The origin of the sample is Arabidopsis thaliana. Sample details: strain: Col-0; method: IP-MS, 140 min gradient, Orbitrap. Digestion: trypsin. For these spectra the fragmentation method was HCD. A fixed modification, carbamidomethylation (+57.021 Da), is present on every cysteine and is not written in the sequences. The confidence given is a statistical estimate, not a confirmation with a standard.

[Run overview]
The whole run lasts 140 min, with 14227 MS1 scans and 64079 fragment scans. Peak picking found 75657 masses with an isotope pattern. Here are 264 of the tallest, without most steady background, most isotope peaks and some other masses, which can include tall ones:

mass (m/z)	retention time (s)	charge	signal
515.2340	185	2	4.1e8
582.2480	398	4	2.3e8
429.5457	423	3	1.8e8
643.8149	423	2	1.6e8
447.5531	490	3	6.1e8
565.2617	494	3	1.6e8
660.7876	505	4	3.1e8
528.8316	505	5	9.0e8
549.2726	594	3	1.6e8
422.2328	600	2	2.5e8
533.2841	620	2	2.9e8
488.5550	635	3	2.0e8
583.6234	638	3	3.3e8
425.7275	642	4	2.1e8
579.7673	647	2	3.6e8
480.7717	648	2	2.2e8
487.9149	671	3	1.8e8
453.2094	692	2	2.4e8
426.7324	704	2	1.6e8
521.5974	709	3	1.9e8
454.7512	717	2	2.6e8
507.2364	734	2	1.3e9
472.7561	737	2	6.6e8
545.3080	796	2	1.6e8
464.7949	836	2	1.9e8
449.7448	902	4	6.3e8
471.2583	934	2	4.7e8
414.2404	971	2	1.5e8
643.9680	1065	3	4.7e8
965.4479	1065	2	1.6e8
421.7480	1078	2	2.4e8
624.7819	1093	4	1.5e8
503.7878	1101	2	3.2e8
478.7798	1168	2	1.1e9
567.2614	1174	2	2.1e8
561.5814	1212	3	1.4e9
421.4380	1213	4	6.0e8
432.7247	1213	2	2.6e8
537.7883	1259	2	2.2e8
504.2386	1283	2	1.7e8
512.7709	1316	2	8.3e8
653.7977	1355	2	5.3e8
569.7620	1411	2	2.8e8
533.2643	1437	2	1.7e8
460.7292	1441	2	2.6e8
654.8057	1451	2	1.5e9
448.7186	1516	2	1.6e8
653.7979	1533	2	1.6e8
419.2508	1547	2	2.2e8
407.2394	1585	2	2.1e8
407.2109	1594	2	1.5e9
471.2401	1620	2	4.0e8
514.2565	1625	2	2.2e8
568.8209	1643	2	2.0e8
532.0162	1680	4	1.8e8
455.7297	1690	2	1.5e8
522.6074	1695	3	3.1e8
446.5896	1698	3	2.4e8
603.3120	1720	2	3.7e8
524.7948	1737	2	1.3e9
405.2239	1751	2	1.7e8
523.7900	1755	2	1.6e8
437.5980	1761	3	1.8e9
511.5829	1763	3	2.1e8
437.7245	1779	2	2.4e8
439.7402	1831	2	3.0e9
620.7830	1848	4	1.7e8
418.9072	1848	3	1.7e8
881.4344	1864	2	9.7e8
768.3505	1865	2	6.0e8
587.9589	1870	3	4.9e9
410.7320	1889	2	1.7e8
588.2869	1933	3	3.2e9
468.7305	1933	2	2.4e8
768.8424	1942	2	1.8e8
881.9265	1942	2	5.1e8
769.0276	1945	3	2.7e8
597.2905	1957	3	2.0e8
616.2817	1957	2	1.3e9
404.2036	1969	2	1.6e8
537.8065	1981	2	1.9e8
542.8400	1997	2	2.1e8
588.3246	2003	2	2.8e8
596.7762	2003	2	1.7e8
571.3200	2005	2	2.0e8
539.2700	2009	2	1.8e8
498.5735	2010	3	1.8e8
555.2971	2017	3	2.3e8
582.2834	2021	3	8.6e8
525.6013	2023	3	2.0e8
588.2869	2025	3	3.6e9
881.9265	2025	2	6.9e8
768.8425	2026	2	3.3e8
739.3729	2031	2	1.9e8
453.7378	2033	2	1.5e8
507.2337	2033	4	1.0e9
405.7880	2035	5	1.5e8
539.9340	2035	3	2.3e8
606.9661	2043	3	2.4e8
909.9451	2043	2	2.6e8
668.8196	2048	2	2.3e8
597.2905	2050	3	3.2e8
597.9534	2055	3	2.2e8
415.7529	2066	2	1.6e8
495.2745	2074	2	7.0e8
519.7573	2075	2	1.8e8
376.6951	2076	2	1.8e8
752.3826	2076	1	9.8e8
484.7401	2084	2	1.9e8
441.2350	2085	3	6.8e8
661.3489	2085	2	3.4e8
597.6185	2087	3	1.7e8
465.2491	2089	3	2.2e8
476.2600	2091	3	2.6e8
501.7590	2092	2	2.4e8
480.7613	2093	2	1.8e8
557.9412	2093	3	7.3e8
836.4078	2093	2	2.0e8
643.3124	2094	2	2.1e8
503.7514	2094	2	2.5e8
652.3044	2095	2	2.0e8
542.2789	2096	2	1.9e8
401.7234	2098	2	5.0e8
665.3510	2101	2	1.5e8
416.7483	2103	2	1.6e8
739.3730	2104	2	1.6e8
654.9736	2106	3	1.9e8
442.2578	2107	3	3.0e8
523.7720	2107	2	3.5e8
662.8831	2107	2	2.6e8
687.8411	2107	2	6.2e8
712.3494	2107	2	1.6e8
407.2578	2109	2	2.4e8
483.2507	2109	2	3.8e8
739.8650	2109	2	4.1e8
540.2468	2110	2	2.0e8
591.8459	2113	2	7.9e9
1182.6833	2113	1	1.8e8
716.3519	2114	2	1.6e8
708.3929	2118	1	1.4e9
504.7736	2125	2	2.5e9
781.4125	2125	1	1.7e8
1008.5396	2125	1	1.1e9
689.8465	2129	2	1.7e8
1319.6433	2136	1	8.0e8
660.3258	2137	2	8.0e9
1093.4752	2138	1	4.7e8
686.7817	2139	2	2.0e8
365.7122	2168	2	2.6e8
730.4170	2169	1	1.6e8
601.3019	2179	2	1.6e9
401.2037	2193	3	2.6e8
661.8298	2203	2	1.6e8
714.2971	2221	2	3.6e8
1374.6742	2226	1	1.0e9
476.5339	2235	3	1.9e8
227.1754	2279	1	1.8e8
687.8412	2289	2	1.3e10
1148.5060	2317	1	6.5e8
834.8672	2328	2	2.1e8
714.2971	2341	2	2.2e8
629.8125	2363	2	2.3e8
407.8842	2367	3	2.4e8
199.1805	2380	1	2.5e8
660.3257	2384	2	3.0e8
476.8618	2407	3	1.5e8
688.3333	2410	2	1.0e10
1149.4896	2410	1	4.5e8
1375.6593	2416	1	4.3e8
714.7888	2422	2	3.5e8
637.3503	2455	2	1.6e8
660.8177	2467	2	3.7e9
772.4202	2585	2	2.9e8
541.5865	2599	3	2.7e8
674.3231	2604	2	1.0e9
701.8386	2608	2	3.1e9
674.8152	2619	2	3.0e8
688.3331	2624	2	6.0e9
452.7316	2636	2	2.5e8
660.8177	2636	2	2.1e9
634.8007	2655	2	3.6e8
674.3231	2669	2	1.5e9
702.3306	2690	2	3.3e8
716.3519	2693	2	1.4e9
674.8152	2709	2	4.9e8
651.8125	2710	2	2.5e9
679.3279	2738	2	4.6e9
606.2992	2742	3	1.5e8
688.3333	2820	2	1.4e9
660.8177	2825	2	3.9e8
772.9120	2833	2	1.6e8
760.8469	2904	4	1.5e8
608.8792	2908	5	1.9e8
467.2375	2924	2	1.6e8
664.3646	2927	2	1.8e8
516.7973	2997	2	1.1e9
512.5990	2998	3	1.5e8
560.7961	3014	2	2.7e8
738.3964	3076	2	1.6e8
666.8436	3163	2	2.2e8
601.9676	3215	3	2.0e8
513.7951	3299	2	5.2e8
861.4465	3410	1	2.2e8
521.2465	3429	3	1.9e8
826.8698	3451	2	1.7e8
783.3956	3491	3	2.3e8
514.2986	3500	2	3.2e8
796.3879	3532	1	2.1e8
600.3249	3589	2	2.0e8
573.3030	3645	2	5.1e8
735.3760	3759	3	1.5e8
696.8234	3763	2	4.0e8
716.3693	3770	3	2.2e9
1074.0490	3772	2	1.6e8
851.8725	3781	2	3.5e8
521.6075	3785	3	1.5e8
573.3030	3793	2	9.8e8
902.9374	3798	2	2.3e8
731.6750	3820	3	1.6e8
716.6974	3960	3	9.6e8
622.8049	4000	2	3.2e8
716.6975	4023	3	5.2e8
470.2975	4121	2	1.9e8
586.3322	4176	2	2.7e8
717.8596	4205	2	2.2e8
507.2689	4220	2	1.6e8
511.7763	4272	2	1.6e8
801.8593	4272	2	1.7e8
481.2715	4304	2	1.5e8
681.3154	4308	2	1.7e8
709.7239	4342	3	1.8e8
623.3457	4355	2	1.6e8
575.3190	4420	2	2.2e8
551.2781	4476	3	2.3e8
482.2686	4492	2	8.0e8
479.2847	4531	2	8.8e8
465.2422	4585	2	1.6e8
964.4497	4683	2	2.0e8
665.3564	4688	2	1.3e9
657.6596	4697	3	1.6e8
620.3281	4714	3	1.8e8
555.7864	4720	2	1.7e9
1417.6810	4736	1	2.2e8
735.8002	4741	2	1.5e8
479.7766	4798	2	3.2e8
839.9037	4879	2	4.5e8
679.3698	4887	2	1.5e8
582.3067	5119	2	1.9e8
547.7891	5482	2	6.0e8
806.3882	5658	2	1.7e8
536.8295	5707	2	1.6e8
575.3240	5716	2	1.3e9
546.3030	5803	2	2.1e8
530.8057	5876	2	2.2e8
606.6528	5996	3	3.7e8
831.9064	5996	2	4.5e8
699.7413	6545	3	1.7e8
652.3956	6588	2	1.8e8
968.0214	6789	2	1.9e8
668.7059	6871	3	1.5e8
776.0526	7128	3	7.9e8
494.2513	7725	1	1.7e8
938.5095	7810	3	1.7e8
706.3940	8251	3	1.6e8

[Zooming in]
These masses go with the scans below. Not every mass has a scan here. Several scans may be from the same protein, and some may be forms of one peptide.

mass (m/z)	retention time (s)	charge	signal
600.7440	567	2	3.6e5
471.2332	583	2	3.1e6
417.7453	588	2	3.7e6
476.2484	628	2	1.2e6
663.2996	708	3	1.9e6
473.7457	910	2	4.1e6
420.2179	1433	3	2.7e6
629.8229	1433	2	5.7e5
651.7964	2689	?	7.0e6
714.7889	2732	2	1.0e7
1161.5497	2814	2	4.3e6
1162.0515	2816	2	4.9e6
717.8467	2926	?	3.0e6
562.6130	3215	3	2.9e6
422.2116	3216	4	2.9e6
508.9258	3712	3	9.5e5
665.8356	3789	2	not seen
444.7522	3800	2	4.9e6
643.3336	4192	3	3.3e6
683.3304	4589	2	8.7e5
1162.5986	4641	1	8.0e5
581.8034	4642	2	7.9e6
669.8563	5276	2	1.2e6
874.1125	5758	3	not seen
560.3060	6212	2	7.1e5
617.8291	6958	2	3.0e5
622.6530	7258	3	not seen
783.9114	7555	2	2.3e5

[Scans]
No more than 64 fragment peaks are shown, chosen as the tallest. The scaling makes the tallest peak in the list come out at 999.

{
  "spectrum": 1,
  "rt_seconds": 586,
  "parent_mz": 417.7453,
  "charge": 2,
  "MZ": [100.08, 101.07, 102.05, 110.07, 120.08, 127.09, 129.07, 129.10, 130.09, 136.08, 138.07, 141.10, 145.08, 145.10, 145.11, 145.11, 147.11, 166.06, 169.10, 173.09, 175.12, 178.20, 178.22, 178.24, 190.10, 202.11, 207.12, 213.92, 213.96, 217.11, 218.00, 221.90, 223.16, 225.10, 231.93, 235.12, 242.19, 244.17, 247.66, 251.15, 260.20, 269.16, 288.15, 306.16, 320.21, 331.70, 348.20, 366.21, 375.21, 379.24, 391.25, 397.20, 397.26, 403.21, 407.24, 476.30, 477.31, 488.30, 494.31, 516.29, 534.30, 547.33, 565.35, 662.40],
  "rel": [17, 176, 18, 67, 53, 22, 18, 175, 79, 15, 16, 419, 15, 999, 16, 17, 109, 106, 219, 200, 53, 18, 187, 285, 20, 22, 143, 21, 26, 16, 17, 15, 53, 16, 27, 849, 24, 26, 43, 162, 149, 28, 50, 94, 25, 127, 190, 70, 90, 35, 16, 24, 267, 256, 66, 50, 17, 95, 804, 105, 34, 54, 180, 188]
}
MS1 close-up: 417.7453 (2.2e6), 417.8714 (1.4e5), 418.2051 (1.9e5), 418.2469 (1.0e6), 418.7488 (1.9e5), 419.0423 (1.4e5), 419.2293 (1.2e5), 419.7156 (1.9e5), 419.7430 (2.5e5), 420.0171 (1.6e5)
Ions assigned: y1+ (147.11) | y2+ (260.20) | y3+ (397.26) | y4+ (494.31) | y4++ (247.66) | y5+ (565.35) | y6+ (662.40) | y6++ (331.70) | b2+ (173.09) | y1-H2O+ (129.10) | y1-NH3+ (130.09) | y2-H2O+ (242.19) | y3-H2O+ (379.24) | y4-H2O+ (476.30) | a2+ (145.10) | internal-AP-CO (141.10) | internal-AP (169.10) | internal-PH-CO (207.12) | internal-HL-CO (223.16) | internal-PH (235.12) | internal-HL (251.15) | internal-APH (306.16) | internal-PHL (348.20) | internal-PAPH (403.21) | internal-PAPHL (516.29) | immonium H (110.07)
Candidates, best first:
#1 TAPAPHLK | 99%
From: DEAD-box ATP-dependent RNA helicase 16 (RH16, Q9SW44)

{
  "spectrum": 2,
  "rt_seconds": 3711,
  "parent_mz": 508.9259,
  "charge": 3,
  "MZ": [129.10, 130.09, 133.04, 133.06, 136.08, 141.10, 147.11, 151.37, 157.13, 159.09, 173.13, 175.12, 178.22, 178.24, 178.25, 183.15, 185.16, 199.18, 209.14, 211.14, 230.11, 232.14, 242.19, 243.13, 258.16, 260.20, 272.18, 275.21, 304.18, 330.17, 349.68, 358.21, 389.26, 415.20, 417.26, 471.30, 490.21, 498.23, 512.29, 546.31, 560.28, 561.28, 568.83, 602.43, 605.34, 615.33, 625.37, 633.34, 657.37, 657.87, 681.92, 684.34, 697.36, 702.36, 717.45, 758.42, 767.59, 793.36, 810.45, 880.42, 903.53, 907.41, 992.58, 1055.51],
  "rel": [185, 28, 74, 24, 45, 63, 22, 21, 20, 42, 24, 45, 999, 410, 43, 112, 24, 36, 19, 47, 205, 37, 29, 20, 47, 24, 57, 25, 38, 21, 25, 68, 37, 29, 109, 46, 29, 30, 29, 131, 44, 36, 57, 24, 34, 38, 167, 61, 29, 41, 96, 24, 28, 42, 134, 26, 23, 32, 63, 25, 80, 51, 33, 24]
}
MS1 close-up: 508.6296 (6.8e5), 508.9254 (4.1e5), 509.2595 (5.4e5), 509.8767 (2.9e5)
Ions assigned: y1+ (133.06) | y2+ (230.11) | y3+ (358.21) | y4+ (471.30) | b2+ (304.18) | b3+ (417.26) | b4+ (546.31) | b5+ (633.34) | b6+ (793.36) | b7+ (907.41) | b5-H2O+ (615.33) | a3+ (389.26) | a5+ (605.34) | immonium C(cam) (133.04)
Candidates, best first:
#1 RFLESCNFIKPN | 99%
From: Pre-mRNA-processing protein 40B (PRP40B, F4JCC1)

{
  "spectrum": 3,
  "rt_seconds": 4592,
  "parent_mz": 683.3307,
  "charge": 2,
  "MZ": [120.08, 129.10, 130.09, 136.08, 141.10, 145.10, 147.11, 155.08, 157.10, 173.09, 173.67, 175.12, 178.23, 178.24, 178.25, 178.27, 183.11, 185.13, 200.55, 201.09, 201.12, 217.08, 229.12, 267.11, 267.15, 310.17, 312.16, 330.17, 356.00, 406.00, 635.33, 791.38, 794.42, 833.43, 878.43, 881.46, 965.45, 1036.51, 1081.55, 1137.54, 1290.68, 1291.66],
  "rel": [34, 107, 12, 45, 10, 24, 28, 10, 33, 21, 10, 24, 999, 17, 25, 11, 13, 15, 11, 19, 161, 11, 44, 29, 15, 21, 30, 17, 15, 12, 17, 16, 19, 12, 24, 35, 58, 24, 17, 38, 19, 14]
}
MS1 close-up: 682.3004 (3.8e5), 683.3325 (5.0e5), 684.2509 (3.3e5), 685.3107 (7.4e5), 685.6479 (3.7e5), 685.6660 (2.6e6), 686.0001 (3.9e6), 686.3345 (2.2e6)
Ions assigned: y1+ (147.11) | y6+ (791.38) | y7+ (878.43) | y8+ (965.45) | y9+ (1036.51) | y10+ (1137.54) | b2+ (229.12) | b3+ (330.17) | y1-H2O+ (129.10) | y1-NH3+ (130.09) | b3-H2O+ (312.16) | a2+ (201.12)
Candidates, best first:
#1 DITASSSWEELK | 99%
From: Pre-mRNA-processing protein 40B (PRP40B, F4JCC1)

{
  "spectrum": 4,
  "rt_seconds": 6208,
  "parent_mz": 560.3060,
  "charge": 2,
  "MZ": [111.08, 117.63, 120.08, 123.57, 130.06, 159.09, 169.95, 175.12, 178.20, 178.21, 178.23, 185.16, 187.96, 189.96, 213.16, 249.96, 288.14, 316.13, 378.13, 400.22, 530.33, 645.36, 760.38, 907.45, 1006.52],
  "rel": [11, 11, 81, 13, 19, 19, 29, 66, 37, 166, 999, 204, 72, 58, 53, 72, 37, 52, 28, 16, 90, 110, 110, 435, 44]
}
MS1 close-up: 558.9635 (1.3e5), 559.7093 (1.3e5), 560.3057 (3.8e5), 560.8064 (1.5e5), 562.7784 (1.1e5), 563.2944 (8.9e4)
Ions assigned: y1+ (175.12) | y4+ (530.33) | y5+ (645.36) | y6+ (760.38) | y7+ (907.45) | y8+ (1006.52) | b2+ (213.16) | y3-NH3+ (400.22) | a2+ (185.16) | internal-FDD (378.13) | immonium F (120.08)
Candidates, best first:
#1 LVFDDLLER | 99%
From: Pre-mRNA-processing protein 40B (PRP40B, F4JCC1)

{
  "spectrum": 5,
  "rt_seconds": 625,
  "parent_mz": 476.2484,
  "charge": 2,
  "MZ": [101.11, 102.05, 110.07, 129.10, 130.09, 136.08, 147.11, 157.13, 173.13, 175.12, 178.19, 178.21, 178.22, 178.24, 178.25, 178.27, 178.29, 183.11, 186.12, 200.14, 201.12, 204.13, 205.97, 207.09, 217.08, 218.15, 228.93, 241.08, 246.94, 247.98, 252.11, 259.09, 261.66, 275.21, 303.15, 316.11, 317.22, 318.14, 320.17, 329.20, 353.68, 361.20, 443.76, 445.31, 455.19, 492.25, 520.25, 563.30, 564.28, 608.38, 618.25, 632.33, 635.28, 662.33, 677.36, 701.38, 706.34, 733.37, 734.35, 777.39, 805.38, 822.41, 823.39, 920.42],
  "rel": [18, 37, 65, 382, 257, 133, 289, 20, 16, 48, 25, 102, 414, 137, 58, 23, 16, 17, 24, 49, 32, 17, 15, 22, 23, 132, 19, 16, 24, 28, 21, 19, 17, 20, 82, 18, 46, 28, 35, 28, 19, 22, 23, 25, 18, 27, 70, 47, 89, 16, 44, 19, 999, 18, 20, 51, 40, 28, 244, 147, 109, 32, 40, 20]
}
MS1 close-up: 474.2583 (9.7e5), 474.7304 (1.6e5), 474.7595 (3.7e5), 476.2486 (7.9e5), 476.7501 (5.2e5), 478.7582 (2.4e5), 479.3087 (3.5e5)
Ions assigned: y1+ (147.11) | y2+ (218.15) | y3+ (317.22) | y6+ (632.33) | b2+ (320.17) | b4+ (520.25) | b5+ (635.28) | b5++ (318.14) | b6+ (734.35) | b7+ (805.38) | y1-H2O+ (129.10) | y1-NH3+ (130.09) | y2-H2O+ (200.14) | y2-NH3+ (201.12) | b2-NH3+ (303.15) | b5-NH3+ (618.25) | a4+ (492.25) | a7+ (777.39) | internal-AED (316.11) | immonium K (101.11) | immonium E (102.05) | immonium Y (136.08)
Candidates, best first:
#1 YRAEDVAK | 99%
From: DEAD-box ATP-dependent RNA helicase 16 (RH16, Q9SW44)

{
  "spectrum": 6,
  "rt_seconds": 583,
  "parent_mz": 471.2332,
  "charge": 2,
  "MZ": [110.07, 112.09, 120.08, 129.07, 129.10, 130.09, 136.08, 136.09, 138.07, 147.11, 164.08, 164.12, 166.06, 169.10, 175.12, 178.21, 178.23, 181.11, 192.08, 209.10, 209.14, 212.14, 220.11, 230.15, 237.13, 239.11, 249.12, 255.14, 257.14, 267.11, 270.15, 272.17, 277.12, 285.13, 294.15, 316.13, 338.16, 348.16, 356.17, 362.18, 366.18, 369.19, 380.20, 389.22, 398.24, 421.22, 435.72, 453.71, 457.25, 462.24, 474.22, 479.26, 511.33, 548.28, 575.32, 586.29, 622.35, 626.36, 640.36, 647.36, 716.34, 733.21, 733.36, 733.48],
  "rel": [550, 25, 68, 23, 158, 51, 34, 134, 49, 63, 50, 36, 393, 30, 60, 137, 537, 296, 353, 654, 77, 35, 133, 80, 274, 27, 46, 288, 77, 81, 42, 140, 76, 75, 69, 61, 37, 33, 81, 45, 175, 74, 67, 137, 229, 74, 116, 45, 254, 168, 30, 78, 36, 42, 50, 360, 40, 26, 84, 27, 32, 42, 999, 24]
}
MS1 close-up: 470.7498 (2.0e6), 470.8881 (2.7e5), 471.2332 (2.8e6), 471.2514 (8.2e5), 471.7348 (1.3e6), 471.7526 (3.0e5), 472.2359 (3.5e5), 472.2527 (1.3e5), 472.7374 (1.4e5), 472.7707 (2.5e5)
Ions assigned: y1+ (175.12) | y2+ (272.17) | y4+ (457.25) | y5+ (586.29) | y6+ (733.36) | y7++ (435.72) | b2+ (209.10) | b3+ (356.17) | y2-NH3+ (255.14) | y3-NH3+ (369.19) | y5-NH3++ (285.13) | y6-NH3+ (716.34) | b3-H2O+ (338.16) | a2+ (181.11) | internal-FE-CO (249.12) | internal-FE (277.12) | immonium H (110.07) | immonium R-NH3 (112.09) | immonium F (120.08)
Candidates, best first:
#1 AHFEANPR | 99%
From: DEAD-box ATP-dependent RNA helicase 16 (RH16, Q9SW44)
Likely also present: VHEIPAM(+15.99)K (2+, m/z 470.75): y1+ (147.11) | b2+ (237.13) | y2+ (294.15) | b3+ (366.18) | y4+ (462.24) | b4+ (479.26) | y5+ (575.32)

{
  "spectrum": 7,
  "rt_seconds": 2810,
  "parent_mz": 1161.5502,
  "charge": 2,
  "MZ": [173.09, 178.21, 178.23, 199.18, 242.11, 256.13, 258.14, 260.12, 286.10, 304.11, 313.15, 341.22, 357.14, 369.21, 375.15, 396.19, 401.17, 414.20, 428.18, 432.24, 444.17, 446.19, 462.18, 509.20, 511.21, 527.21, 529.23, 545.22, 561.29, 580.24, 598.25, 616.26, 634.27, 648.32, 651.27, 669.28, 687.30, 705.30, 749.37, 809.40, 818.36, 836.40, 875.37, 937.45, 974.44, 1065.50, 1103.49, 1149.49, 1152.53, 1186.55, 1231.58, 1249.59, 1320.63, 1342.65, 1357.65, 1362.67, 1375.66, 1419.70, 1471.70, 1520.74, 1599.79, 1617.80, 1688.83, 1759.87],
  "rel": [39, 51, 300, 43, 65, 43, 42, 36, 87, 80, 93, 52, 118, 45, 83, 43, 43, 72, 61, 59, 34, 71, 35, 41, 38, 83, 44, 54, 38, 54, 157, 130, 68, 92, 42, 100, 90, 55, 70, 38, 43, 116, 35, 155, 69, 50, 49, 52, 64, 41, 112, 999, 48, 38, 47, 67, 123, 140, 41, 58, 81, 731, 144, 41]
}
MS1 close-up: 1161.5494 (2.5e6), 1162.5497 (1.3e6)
Ions assigned: y4+ (432.24) | y5+ (561.29) | y6+ (648.32) | y7+ (749.37) | y8+ (836.40) | y9+ (937.45) | y10+ (1065.50) | y11+ (1152.53) | y12+ (1249.59) | y13+ (1362.67) | y14+ (1419.70) | y15+ (1520.74) | y16+ (1617.80) | y16++ (809.40) | y17+ (1688.83) | y18+ (1759.87) | b3+ (304.11) | b4+ (375.15) | b5+ (462.18) | b7+ (634.27) | b8+ (705.30) | y2-H2O+ (258.14) | y12-H2O+ (1231.58) | y16-H2O+ (1599.79) | b3-H2O+ (286.10) | b4-H2O+ (357.14) | b5-H2O+ (444.17) | b6-H2O+ (545.22) | b7-H2O+ (616.26) | b8-H2O+ (687.30) | internal-TA (173.09) | internal-TAS-H2O (242.11) | internal-PTG (256.13) | internal-TAS (260.12) | internal-PSQ (313.15) | internal-PTGL (369.21) | internal-PSQT (414.20)
Candidates, best first:
#1 SDTASTAAPTGLPSQTSTSEGVEK | 99%
From: Pre-mRNA-processing protein 40B (PRP40B, F4JCC1)

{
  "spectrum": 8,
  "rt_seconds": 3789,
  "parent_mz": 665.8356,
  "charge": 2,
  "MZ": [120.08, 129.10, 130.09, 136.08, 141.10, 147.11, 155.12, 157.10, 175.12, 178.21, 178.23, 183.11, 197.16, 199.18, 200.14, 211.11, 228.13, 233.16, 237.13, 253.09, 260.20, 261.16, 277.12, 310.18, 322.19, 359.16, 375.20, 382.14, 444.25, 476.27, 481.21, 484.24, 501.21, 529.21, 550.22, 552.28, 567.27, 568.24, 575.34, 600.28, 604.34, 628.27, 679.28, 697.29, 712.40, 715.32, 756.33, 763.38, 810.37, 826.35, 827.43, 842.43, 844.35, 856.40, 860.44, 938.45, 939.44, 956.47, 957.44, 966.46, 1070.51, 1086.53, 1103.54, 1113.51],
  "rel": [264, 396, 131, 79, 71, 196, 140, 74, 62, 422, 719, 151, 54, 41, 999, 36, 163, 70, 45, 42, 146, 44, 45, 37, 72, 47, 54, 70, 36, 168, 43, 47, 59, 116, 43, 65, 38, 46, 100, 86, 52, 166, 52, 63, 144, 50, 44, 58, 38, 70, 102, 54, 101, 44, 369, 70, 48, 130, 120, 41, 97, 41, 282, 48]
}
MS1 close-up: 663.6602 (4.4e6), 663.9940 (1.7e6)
Ions assigned: y1+ (147.11) | y2+ (260.20) | y4+ (476.27) | y5+ (575.34) | y6+ (712.40) | y7+ (827.43) | y8+ (956.47) | y9+ (1103.54) | y9++ (552.28) | b2+ (228.13) | b3+ (375.20) | b6+ (756.33) | y1-H2O+ (129.10) | y1-NH3+ (130.09) | y8-H2O+ (938.45) | y8-NH3+ (939.44) | y9-NH3+ (1086.53) | b2-NH3+ (211.11) | a2+ (200.14) | internal-IF-CO (233.16) | internal-HV (237.13) | internal-DH (253.09) | internal-IF (261.16) | internal-FE (277.12) | internal-EDH (382.14) | internal-EDHV (481.21) | internal-FEDH (529.21) | immonium F (120.08)
Candidates, best first:
#1 NIFEDHVSELK | 99%
From: Pre-mRNA-processing protein 40B (PRP40B, F4JCC1)

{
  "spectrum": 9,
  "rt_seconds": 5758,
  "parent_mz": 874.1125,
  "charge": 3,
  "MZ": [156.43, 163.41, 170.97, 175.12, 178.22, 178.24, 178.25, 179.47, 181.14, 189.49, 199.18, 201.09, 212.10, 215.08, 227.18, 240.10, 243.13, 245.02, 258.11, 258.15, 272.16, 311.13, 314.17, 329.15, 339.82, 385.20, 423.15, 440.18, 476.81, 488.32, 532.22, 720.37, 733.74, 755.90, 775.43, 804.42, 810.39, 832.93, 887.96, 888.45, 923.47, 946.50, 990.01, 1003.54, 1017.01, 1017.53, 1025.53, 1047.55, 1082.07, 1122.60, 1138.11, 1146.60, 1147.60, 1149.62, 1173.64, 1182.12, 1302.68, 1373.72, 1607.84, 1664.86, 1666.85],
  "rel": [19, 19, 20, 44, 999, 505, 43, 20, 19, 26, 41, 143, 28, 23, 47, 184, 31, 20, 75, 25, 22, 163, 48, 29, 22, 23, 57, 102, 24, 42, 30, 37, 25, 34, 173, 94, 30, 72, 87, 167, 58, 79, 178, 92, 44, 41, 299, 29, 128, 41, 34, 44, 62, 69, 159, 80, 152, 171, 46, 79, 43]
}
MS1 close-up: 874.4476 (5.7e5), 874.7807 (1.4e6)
Ions assigned: y1+ (175.12) | y4+ (488.32) | y7+ (775.43) | y9+ (1003.54) | y11+ (1173.64) | y12+ (1302.68) | y13+ (1373.72) | y14++ (755.90) | y15+ (1607.84) | y15++ (804.42) | y16+ (1664.86) | y16++ (832.93) | y18++ (946.50) | y19++ (990.01) | y20++ (1025.53) | y21++ (1082.07) | y22++ (1146.60) | y23++ (1182.12) | b2+ (258.11) | b3+ (329.15) | y17-H2O++ (887.96) | y17-NH3++ (888.45) | y20-NH3++ (1017.01) | b2-H2O+ (240.10) | b3-H2O+ (311.13) | b4-H2O+ (440.18) | b8-H2O+ (810.39) | internal-II-CO (199.18) | internal-AE (201.09) | internal-II (227.18) | internal-EI (243.13) | internal-ASV (258.15) | internal-IAS (272.16) | internal-AEI (314.17)
Candidates, best first:
#1 EQAEIASVQGPHAEGIIDASEVLTR | 99%
From: Pre-mRNA-processing protein 40B (PRP40B, F4JCC1)

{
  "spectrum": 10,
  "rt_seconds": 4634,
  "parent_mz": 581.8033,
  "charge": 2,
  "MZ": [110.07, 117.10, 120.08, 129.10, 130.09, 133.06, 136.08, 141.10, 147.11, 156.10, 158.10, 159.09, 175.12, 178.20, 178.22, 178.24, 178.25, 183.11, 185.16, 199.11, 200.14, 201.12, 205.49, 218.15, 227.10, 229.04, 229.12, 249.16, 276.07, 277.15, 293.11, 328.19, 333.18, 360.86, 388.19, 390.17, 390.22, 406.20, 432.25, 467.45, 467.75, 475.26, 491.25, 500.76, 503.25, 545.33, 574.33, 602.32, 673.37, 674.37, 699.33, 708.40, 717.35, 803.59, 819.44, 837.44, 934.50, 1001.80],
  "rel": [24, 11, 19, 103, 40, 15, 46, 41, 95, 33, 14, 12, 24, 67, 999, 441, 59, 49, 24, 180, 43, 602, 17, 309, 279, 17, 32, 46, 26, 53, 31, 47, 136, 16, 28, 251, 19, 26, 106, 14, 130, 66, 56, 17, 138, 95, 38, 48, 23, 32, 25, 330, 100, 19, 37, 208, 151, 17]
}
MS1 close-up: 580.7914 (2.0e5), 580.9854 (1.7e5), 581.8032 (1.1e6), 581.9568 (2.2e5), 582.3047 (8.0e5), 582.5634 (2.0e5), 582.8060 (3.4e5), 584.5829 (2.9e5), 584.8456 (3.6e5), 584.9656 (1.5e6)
Ions assigned: y1+ (147.11) | y2+ (218.15) | y3+ (333.18) | y4+ (432.25) | y5+ (545.33) | y6+ (708.40) | y7+ (837.44) | y8+ (934.50) | y8++ (467.75) | b2+ (229.12) | y1-H2O+ (129.10) | y1-NH3+ (130.09) | y2-H2O+ (200.14) | y7-H2O+ (819.44) | a2+ (201.12) | internal-LVD (328.19) | internal-EYL-H2O (388.19) | internal-PEY (390.17) | internal-EYL (406.20) | internal-YLVD (491.25) | internal-IPEY (503.25) | internal-PEYLV (602.32) | internal-PEYLVD (717.35) | immonium Y (136.08)
Candidates, best first:
#1 DIPEYLVDAK | 99%
From: DEAD-box ATP-dependent RNA helicase 16 (RH16, Q9SW44)

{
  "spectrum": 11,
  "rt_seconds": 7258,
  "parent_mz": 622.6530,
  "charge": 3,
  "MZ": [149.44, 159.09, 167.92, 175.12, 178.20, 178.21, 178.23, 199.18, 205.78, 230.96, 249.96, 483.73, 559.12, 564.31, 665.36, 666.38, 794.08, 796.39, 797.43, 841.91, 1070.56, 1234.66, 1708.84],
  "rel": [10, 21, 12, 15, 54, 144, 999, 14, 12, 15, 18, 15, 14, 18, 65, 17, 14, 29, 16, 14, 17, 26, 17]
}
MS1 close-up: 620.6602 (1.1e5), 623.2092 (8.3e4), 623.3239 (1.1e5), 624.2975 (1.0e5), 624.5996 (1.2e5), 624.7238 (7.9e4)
Ions assigned: y1+ (175.12) | y4+ (564.31) | y5+ (665.36) | y6+ (796.39) | y10+ (1234.66) | b9+ (1070.56) | immonium W (159.09)
Candidates, best first:
#1 STWEKPVELMTLFER | 90%
From: Pre-mRNA-processing protein 40B (PRP40B, F4JCC1)

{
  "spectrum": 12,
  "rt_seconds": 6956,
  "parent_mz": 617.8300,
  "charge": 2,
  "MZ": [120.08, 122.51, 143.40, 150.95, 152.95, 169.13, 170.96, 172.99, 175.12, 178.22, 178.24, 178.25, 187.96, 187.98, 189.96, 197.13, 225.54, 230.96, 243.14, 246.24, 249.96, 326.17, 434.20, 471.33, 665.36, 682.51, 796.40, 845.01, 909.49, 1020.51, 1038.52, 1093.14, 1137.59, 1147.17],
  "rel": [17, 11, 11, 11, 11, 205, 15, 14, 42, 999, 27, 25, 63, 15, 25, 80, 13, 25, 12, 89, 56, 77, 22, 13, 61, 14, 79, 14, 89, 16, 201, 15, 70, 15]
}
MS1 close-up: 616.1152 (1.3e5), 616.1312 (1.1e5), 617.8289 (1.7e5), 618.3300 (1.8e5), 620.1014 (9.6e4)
Relative to scan 11, this peptide measures about 631.29 Da lighter. Shared peaks include scan 11's y1+, y5+ and y6+.
Ions assigned: y1+ (175.12) | y5+ (665.36) | y6+ (796.40) | y7+ (909.49) | y8+ (1038.52) | y9+ (1137.59) | b2+ (197.13) | b3+ (326.17) | y3-NH3+ (434.20) | y8-H2O+ (1020.51) | a2+ (169.13) | immonium F (120.08)
Candidates, best first:
#1 PVELMTLFER | 99%
From: Pre-mRNA-processing protein 40B (PRP40B, F4JCC1)

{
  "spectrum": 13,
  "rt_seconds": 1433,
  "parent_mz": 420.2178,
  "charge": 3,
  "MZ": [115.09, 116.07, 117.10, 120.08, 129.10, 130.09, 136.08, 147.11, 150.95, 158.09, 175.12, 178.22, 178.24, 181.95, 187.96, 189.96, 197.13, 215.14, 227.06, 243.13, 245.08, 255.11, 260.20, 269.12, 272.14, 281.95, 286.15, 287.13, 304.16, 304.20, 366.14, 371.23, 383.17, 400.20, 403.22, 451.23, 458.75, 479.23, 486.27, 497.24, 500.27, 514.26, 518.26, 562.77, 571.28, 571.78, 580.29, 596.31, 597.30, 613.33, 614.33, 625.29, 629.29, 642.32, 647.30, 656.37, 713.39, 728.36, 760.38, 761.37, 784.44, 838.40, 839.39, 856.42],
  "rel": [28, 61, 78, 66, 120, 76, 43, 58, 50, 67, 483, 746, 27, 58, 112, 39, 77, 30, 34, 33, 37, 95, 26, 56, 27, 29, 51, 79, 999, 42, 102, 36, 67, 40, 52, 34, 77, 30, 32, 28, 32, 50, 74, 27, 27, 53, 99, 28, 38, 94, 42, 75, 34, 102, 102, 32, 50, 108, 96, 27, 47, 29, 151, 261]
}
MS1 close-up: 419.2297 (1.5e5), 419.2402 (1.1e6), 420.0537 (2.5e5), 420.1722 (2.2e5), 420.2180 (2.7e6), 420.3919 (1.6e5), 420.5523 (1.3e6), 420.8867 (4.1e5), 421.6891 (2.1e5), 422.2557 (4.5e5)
Ions assigned: y1+ (175.12) | y2+ (304.16) | y4+ (518.26) | y5+ (647.30) | y6+ (760.38) | y7++ (458.75) | y9++ (580.29) | y1-NH3+ (158.09) | y2-H2O+ (286.15) | y2-NH3+ (287.13) | y5-H2O+ (629.29) | y9-H2O++ (571.28) | y9-NH3++ (571.78) | internal-QDR (400.20) | internal-DRLE (514.26)
Candidates, best first:
#1 VQDRLEVDER | 95%
From: Pre-mRNA-processing protein 40B (PRP40B, F4JCC1)

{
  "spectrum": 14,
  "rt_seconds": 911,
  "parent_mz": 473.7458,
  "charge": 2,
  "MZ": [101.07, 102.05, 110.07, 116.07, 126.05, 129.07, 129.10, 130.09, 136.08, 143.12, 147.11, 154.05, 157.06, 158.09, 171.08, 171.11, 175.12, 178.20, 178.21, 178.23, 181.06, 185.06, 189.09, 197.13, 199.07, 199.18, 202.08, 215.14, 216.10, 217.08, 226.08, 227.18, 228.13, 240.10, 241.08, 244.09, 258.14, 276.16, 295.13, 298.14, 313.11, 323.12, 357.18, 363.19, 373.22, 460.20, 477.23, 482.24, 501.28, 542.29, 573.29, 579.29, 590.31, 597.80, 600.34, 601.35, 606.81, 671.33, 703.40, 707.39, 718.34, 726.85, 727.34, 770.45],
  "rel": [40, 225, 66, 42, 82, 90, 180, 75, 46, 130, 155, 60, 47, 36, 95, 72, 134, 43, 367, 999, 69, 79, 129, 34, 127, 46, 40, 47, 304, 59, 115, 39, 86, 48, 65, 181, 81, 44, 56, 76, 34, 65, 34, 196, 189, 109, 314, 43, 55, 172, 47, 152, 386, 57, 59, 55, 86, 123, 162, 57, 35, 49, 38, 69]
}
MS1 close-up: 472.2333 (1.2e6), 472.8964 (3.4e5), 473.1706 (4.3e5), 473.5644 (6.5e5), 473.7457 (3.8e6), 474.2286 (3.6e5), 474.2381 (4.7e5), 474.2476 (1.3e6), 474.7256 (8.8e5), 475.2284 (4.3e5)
Ions assigned: y1+ (147.11) | y2+ (276.16) | y3+ (363.19) | y4+ (477.23) | y5+ (590.31) | y6+ (703.40) | b2+ (244.09) | b3+ (357.18) | b6+ (671.33) | y1-H2O+ (129.10) | y1-NH3+ (130.09) | y2-H2O+ (258.14) | y4-NH3+ (460.20) | y5-NH3+ (573.29) | b2-H2O+ (226.08) | a2+ (216.10) | immonium E (102.05)
Candidates, best first:
#1 NEIINSEK | 99%
From: DEAD-box ATP-dependent RNA helicase 16 (RH16, Q9SW44)

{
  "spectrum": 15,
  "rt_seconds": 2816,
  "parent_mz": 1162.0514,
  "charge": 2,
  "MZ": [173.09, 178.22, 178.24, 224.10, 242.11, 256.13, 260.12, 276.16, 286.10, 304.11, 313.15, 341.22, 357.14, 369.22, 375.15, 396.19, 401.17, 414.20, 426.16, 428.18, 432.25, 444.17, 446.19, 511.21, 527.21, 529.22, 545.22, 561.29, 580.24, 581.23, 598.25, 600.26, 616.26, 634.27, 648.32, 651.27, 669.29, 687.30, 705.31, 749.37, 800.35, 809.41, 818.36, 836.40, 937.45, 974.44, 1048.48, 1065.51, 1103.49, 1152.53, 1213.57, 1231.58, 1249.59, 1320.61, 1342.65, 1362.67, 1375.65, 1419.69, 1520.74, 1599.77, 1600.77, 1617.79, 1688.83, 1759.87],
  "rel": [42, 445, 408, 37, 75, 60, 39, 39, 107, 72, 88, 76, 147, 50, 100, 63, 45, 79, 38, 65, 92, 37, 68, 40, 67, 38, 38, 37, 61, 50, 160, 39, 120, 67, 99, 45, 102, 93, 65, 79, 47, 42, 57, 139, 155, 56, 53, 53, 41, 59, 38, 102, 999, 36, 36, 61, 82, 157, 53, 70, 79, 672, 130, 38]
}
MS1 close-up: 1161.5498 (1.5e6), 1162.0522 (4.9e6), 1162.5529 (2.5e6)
Ions assigned: y2+ (276.16) | y4+ (432.25) | y5+ (561.29) | y6+ (648.32) | y7+ (749.37) | y8+ (836.40) | y9+ (937.45) | y10+ (1065.51) | y11+ (1152.53) | y12+ (1249.59) | y13+ (1362.67) | y14+ (1419.69) | y15+ (1520.74) | y16+ (1617.79) | y16++ (809.41) | y17+ (1688.83) | y18+ (1759.87) | b3+ (304.11) | b4+ (375.15) | b7+ (634.27) | b8+ (705.31) | y10-NH3+ (1048.48) | y12-H2O+ (1231.58) | y16-H2O+ (1599.77) | y16-NH3+ (1600.77) | b3-H2O+ (286.10) | b4-H2O+ (357.14) | b5-H2O+ (444.17) | b6-H2O+ (545.22) | b7-H2O+ (616.26) | b8-H2O+ (687.30) | internal-TA (173.09) | internal-TAS-H2O (242.11) | internal-PTG (256.13) | internal-TAS (260.12) | internal-PSQ (313.15) | internal-PTGL (369.22) | internal-PSQT (414.20)
Candidates, best first:
#1 SDTASTAAPTGLPSQTSTSEGVEK at M+1 | 99%
From: Pre-mRNA-processing protein 40B (PRP40B, F4JCC1)

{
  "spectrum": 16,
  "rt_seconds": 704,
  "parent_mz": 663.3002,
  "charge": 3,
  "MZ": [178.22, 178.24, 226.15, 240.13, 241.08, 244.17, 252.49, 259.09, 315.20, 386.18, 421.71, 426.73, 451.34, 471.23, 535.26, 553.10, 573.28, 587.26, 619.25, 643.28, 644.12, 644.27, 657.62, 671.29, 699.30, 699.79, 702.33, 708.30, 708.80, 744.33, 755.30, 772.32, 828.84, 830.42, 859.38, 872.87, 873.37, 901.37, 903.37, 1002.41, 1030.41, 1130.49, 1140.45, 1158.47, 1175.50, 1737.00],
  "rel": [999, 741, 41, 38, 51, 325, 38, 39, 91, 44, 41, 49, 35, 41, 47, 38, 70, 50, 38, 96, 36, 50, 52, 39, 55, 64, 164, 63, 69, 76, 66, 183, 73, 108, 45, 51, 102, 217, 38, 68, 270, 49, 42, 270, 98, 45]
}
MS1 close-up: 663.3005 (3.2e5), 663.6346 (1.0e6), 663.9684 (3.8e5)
Ions assigned: y2+ (244.17) | y3+ (315.20) | y5+ (573.28) | y6+ (702.33) | y7+ (830.42) | b3+ (386.18) | b5+ (643.28) | b6+ (772.32) | b7+ (901.37) | b8+ (1030.41) | b9+ (1158.47) | b11++ (708.30) | b14++ (872.87) | y2-H2O+ (226.15) | y8-NH3++ (471.23) | y9-H2O++ (535.26) | b6-NH3+ (755.30) | b9-H2O+ (1140.45) | b11-H2O++ (699.30) | b11-NH3++ (699.79) | a6+ (744.33) | a7+ (873.37) | a8+ (1002.41) | p-NH3+++ (657.62) | internal-EE-H2O (241.08) | internal-EE (259.09) | b11++ M+1 (708.80)
Candidates, best first:
#1 NDREQEEEQKEEEAPK | 99%
From: DEAD-box ATP-dependent RNA helicase 16 (RH16, Q9SW44)

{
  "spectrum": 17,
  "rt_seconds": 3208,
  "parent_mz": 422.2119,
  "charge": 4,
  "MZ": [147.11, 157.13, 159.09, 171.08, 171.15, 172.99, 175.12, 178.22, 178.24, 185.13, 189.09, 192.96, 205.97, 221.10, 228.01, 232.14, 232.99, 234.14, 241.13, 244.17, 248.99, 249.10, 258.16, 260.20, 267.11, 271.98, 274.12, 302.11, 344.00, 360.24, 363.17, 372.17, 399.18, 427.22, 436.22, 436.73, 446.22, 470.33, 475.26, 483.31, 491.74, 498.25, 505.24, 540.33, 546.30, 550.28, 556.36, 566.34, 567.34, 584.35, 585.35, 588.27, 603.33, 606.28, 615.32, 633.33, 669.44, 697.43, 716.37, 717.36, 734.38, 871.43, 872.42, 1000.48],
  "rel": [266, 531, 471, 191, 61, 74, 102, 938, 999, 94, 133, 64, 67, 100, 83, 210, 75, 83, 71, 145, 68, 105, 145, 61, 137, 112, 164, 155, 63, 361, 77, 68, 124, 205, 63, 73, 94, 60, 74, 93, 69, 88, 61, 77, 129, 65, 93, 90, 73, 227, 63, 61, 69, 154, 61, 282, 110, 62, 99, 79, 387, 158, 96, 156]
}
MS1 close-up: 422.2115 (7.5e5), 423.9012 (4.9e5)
Ions assigned: y1+ (147.11) | y3+ (360.24) | y4+ (475.26) | y4+++ (159.09) | y5+ (546.30) | y6+ (633.33) | y7+ (734.38) | y8+ (871.43) | y8++ (436.22) | y9+ (1000.48) | y10++ (550.28) | b2+ (185.13) | b11++ (606.28) | y6-H2O+ (615.32) | y7-H2O+ (716.37) | y7-NH3+ (717.36) | y8-H2O++ (427.22) | y9-H2O++ (491.74) | a2+ (157.13)
Candidates, best first:
#1 ALTDWVEHTSADGRK | 99%
From: Pre-mRNA-processing protein 40B (PRP40B, F4JCC1)

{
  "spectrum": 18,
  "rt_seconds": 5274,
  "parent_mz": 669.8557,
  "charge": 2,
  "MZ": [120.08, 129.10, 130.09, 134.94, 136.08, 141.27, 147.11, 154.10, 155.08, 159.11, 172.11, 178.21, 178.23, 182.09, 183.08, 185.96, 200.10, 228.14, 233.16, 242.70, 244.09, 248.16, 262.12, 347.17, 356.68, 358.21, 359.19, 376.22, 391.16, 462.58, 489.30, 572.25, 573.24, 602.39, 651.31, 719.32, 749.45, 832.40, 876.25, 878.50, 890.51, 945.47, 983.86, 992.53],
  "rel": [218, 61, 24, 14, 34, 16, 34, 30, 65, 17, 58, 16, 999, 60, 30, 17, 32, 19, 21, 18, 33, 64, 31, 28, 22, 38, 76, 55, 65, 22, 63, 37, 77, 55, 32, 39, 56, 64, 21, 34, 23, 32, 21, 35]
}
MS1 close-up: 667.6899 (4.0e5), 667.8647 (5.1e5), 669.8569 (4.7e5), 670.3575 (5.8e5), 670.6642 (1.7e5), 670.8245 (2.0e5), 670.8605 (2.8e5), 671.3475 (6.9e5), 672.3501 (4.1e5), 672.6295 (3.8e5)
Ions assigned: y1+ (147.11) | y2+ (248.16) | y3+ (376.22) | y4+ (489.30) | y5+ (602.39) | y6+ (749.45) | y7+ (878.50) | y8+ (992.53) | b2+ (200.10) | b3+ (347.17) | y1-H2O+ (129.10) | y1-NH3+ (130.09) | y3-H2O+ (358.21) | y3-NH3+ (359.19) | b2-H2O+ (182.09) | b2-NH3+ (183.08) | b5-H2O+ (572.25) | b5-NH3+ (573.24) | b6-H2O+ (719.32) | b7-H2O+ (832.40) | b8-H2O+ (945.47) | a2+ (172.11) | internal-NE (244.09) | internal-FN (262.12) | internal-FNE (391.16) | immonium F (120.08)
Candidates, best first:
#1 QAFNEFLLQTK | 99%
From: Pre-mRNA-processing protein 40B (PRP40B, F4JCC1)

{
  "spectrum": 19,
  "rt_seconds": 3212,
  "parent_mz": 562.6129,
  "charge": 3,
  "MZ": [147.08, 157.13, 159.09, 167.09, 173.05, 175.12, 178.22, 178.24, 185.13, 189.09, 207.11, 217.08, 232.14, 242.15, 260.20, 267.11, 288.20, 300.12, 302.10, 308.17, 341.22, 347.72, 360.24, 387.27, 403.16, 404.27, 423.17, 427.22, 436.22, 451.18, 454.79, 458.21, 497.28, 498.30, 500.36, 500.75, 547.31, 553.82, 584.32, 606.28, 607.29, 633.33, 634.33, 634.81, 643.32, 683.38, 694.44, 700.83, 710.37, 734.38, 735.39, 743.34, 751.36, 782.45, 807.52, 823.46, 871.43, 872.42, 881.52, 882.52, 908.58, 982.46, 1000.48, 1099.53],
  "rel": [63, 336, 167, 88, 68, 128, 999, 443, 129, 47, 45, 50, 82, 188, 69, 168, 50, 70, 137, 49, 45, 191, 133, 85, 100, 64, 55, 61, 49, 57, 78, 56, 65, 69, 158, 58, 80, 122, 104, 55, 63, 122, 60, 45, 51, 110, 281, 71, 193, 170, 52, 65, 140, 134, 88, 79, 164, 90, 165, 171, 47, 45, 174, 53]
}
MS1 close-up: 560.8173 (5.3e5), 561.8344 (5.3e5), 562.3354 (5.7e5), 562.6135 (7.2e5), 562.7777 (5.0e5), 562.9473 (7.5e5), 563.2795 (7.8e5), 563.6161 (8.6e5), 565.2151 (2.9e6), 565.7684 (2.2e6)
The same neutral mass as scan 17, in a different charge state and at about the same time. Shared peaks include that scan's b2+, b11++, y3+, y6+, y7+, y8+, y8++ and y9+.
Ions assigned: y3+ (360.24) | y6+ (633.33) | y7+ (734.38) | y8+ (871.43) | y8++ (436.22) | y9+ (1000.48) | y9++ (500.75) | y10+ (1099.53) | y11++ (643.32) | y12++ (700.83) | y13++ (751.36) | b2+ (185.13) | b11++ (606.28) | y8-H2O++ (427.22) | y9-H2O+ (982.46) | y11-NH3++ (634.81) | a2+ (157.13) | internal-TDW (403.16) | immonium W (159.09)
Candidates, best first:
#1 ALTDWVEHTSADGRK | 99%
From: Pre-mRNA-processing protein 40B (PRP40B, F4JCC1)
Likely also present: IQVVVSPPGAR (2+, m/z 561.83): y1+ (175.12) | b2+ (242.15) | b3+ (341.22) | y5+ (497.28) | y6+ (584.32) | y7+ (683.38) | y8+ (782.45) | y9+ (881.52)

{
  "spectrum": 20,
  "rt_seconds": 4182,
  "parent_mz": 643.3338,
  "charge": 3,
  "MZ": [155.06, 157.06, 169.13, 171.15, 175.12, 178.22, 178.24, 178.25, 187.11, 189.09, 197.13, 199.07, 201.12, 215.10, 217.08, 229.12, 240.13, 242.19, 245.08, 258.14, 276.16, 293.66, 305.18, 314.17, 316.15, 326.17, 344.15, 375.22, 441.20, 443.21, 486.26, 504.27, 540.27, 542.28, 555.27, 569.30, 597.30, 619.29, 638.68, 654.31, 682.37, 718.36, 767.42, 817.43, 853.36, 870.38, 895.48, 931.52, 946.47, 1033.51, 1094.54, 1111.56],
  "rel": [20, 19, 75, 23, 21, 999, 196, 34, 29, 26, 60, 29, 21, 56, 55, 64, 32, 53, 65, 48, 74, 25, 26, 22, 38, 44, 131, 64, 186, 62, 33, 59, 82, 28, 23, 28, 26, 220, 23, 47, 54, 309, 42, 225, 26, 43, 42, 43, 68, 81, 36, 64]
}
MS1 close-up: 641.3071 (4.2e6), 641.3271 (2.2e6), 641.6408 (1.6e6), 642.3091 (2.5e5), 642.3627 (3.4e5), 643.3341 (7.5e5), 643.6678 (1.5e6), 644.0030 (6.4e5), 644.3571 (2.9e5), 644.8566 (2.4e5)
Ions assigned: y2+ (276.16) | y3+ (375.22) | y4+ (504.27) | y5+ (619.29) | y6+ (718.36) | y7+ (817.43) | y8+ (946.47) | y9+ (1033.51) | b2+ (242.19) | b6+ (682.37) | b8+ (895.48) | b10+ (1111.56) | y2-H2O+ (258.14) | y4-H2O+ (486.26) | b10-NH3+ (1094.54) | b11-NH3++ (597.30) | internal-SEV (316.15) | internal-PVE (326.17) | internal-VED (344.15) | internal-PVED (441.20) | internal-VEDV (443.21) | internal-PVEDV (540.27)
Candidates, best first:
#1 LKPVEDVNSEVVDEVEK | 99%
From: DEAD-box ATP-dependent RNA helicase 16 (RH16, Q9SW44)

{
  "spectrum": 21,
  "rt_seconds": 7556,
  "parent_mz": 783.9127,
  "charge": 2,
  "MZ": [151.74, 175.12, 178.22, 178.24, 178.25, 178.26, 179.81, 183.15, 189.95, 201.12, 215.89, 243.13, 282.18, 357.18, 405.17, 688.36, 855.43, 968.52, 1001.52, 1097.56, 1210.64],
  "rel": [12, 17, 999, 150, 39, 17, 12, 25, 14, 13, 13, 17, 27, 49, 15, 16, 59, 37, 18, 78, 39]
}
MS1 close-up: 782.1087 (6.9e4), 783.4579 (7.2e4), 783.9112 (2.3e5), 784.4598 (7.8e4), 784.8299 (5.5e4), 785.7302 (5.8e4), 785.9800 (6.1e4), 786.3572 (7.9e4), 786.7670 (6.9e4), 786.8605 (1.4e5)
Ions assigned: y1+ (175.12) | y6+ (855.43) | y7+ (968.52) | y8+ (1097.56) | y9+ (1210.64) | b3+ (357.18) | a2+ (201.12)
Candidates, best first:
#1 IDQLEIFQEYLR | 90%
From: Pre-mRNA-processing protein 40B (PRP40B, F4JCC1)

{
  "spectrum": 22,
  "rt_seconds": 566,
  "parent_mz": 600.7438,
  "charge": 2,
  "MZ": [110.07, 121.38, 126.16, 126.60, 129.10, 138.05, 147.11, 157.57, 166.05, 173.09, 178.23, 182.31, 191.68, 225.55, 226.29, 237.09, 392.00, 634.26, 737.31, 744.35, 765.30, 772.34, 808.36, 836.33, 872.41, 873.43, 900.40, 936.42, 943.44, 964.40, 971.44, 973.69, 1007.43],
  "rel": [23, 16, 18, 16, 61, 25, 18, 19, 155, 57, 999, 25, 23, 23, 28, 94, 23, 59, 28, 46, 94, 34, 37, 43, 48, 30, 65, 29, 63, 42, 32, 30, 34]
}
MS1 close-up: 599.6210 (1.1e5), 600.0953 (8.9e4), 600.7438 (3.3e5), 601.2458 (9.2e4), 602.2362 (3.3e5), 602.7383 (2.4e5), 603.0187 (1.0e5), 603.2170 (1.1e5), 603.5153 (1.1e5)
Ions assigned: y1+ (147.11) | b5+ (634.26) | b6+ (765.30) | y1-H2O+ (129.10)
Candidates, best first:
#1 DQRSM(+15.99)MECK | 55%
#2 DQRSMM(+15.99)ECK | 5%
The site of the modification is ambiguous.
From: Leucine-rich repeat extensin-like protein 7 (LRX7, Q4PSE6), if the peptide is right

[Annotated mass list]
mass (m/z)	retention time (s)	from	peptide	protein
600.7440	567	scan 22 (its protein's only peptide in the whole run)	DQRSM(+15.99)MECK (uncertain)	LRX7, if the peptide is right (rests on one peptide)
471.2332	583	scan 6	AHFEANPR	RH16
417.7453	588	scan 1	TAPAPHLK	RH16
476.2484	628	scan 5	YRAEDVAK	RH16
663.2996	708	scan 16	NDREQEEEQKEEEAPK	RH16
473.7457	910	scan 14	NEIINSEK	RH16
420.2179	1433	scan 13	VQDRLEVDER	PRP40B
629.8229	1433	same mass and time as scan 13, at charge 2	VQDRLEVDER	PRP40B
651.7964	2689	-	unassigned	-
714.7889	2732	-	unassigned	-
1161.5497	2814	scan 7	SDTASTAAPTGLPSQTSTSEGVEK	PRP40B
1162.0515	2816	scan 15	SDTASTAAPTGLPSQTSTSEGVEK at M+1	PRP40B
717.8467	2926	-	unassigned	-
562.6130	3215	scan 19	ALTDWVEHTSADGRK	PRP40B
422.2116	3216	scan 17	ALTDWVEHTSADGRK	PRP40B
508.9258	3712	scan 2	RFLESCNFIKPN	PRP40B
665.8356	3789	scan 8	NIFEDHVSELK	PRP40B
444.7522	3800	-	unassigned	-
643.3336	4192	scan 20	LKPVEDVNSEVVDEVEK	RH16
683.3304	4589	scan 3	DITASSSWEELK	PRP40B
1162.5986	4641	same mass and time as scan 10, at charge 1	DIPEYLVDAK	RH16
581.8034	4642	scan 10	DIPEYLVDAK	RH16
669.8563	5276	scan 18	QAFNEFLLQTK	PRP40B
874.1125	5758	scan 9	EQAEIASVQGPHAEGIIDASEVLTR	PRP40B
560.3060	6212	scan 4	LVFDDLLER	PRP40B
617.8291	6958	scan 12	PVELMTLFER	PRP40B
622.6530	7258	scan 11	STWEKPVELMTLFER	PRP40B
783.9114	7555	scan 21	IDQLEIFQEYLR	PRP40B

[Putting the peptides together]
- Scans 1, 5, 6, 10, 14, 16 and 20: 7 peptides of DEAD-box ATP-dependent RNA helicase 16 (RH16, Q9SW44). These scans cover residues 6-22, 31-46, 482-489, 506-513, 516-523 and 537-554 of its 626 residues.
- Scans 2, 3, 4, 7, 8, 9, 11, 12, 13, 15, 17, 18, 19 and 21: 12 peptides of Pre-mRNA-processing protein 40B (PRP40B, F4JCC1). These scans cover residues 205-219, 229-243, 283-331, 496-506, 564-574, 594-605, 611-620, 627-638, 772-780 and 808-819 of its 992 residues.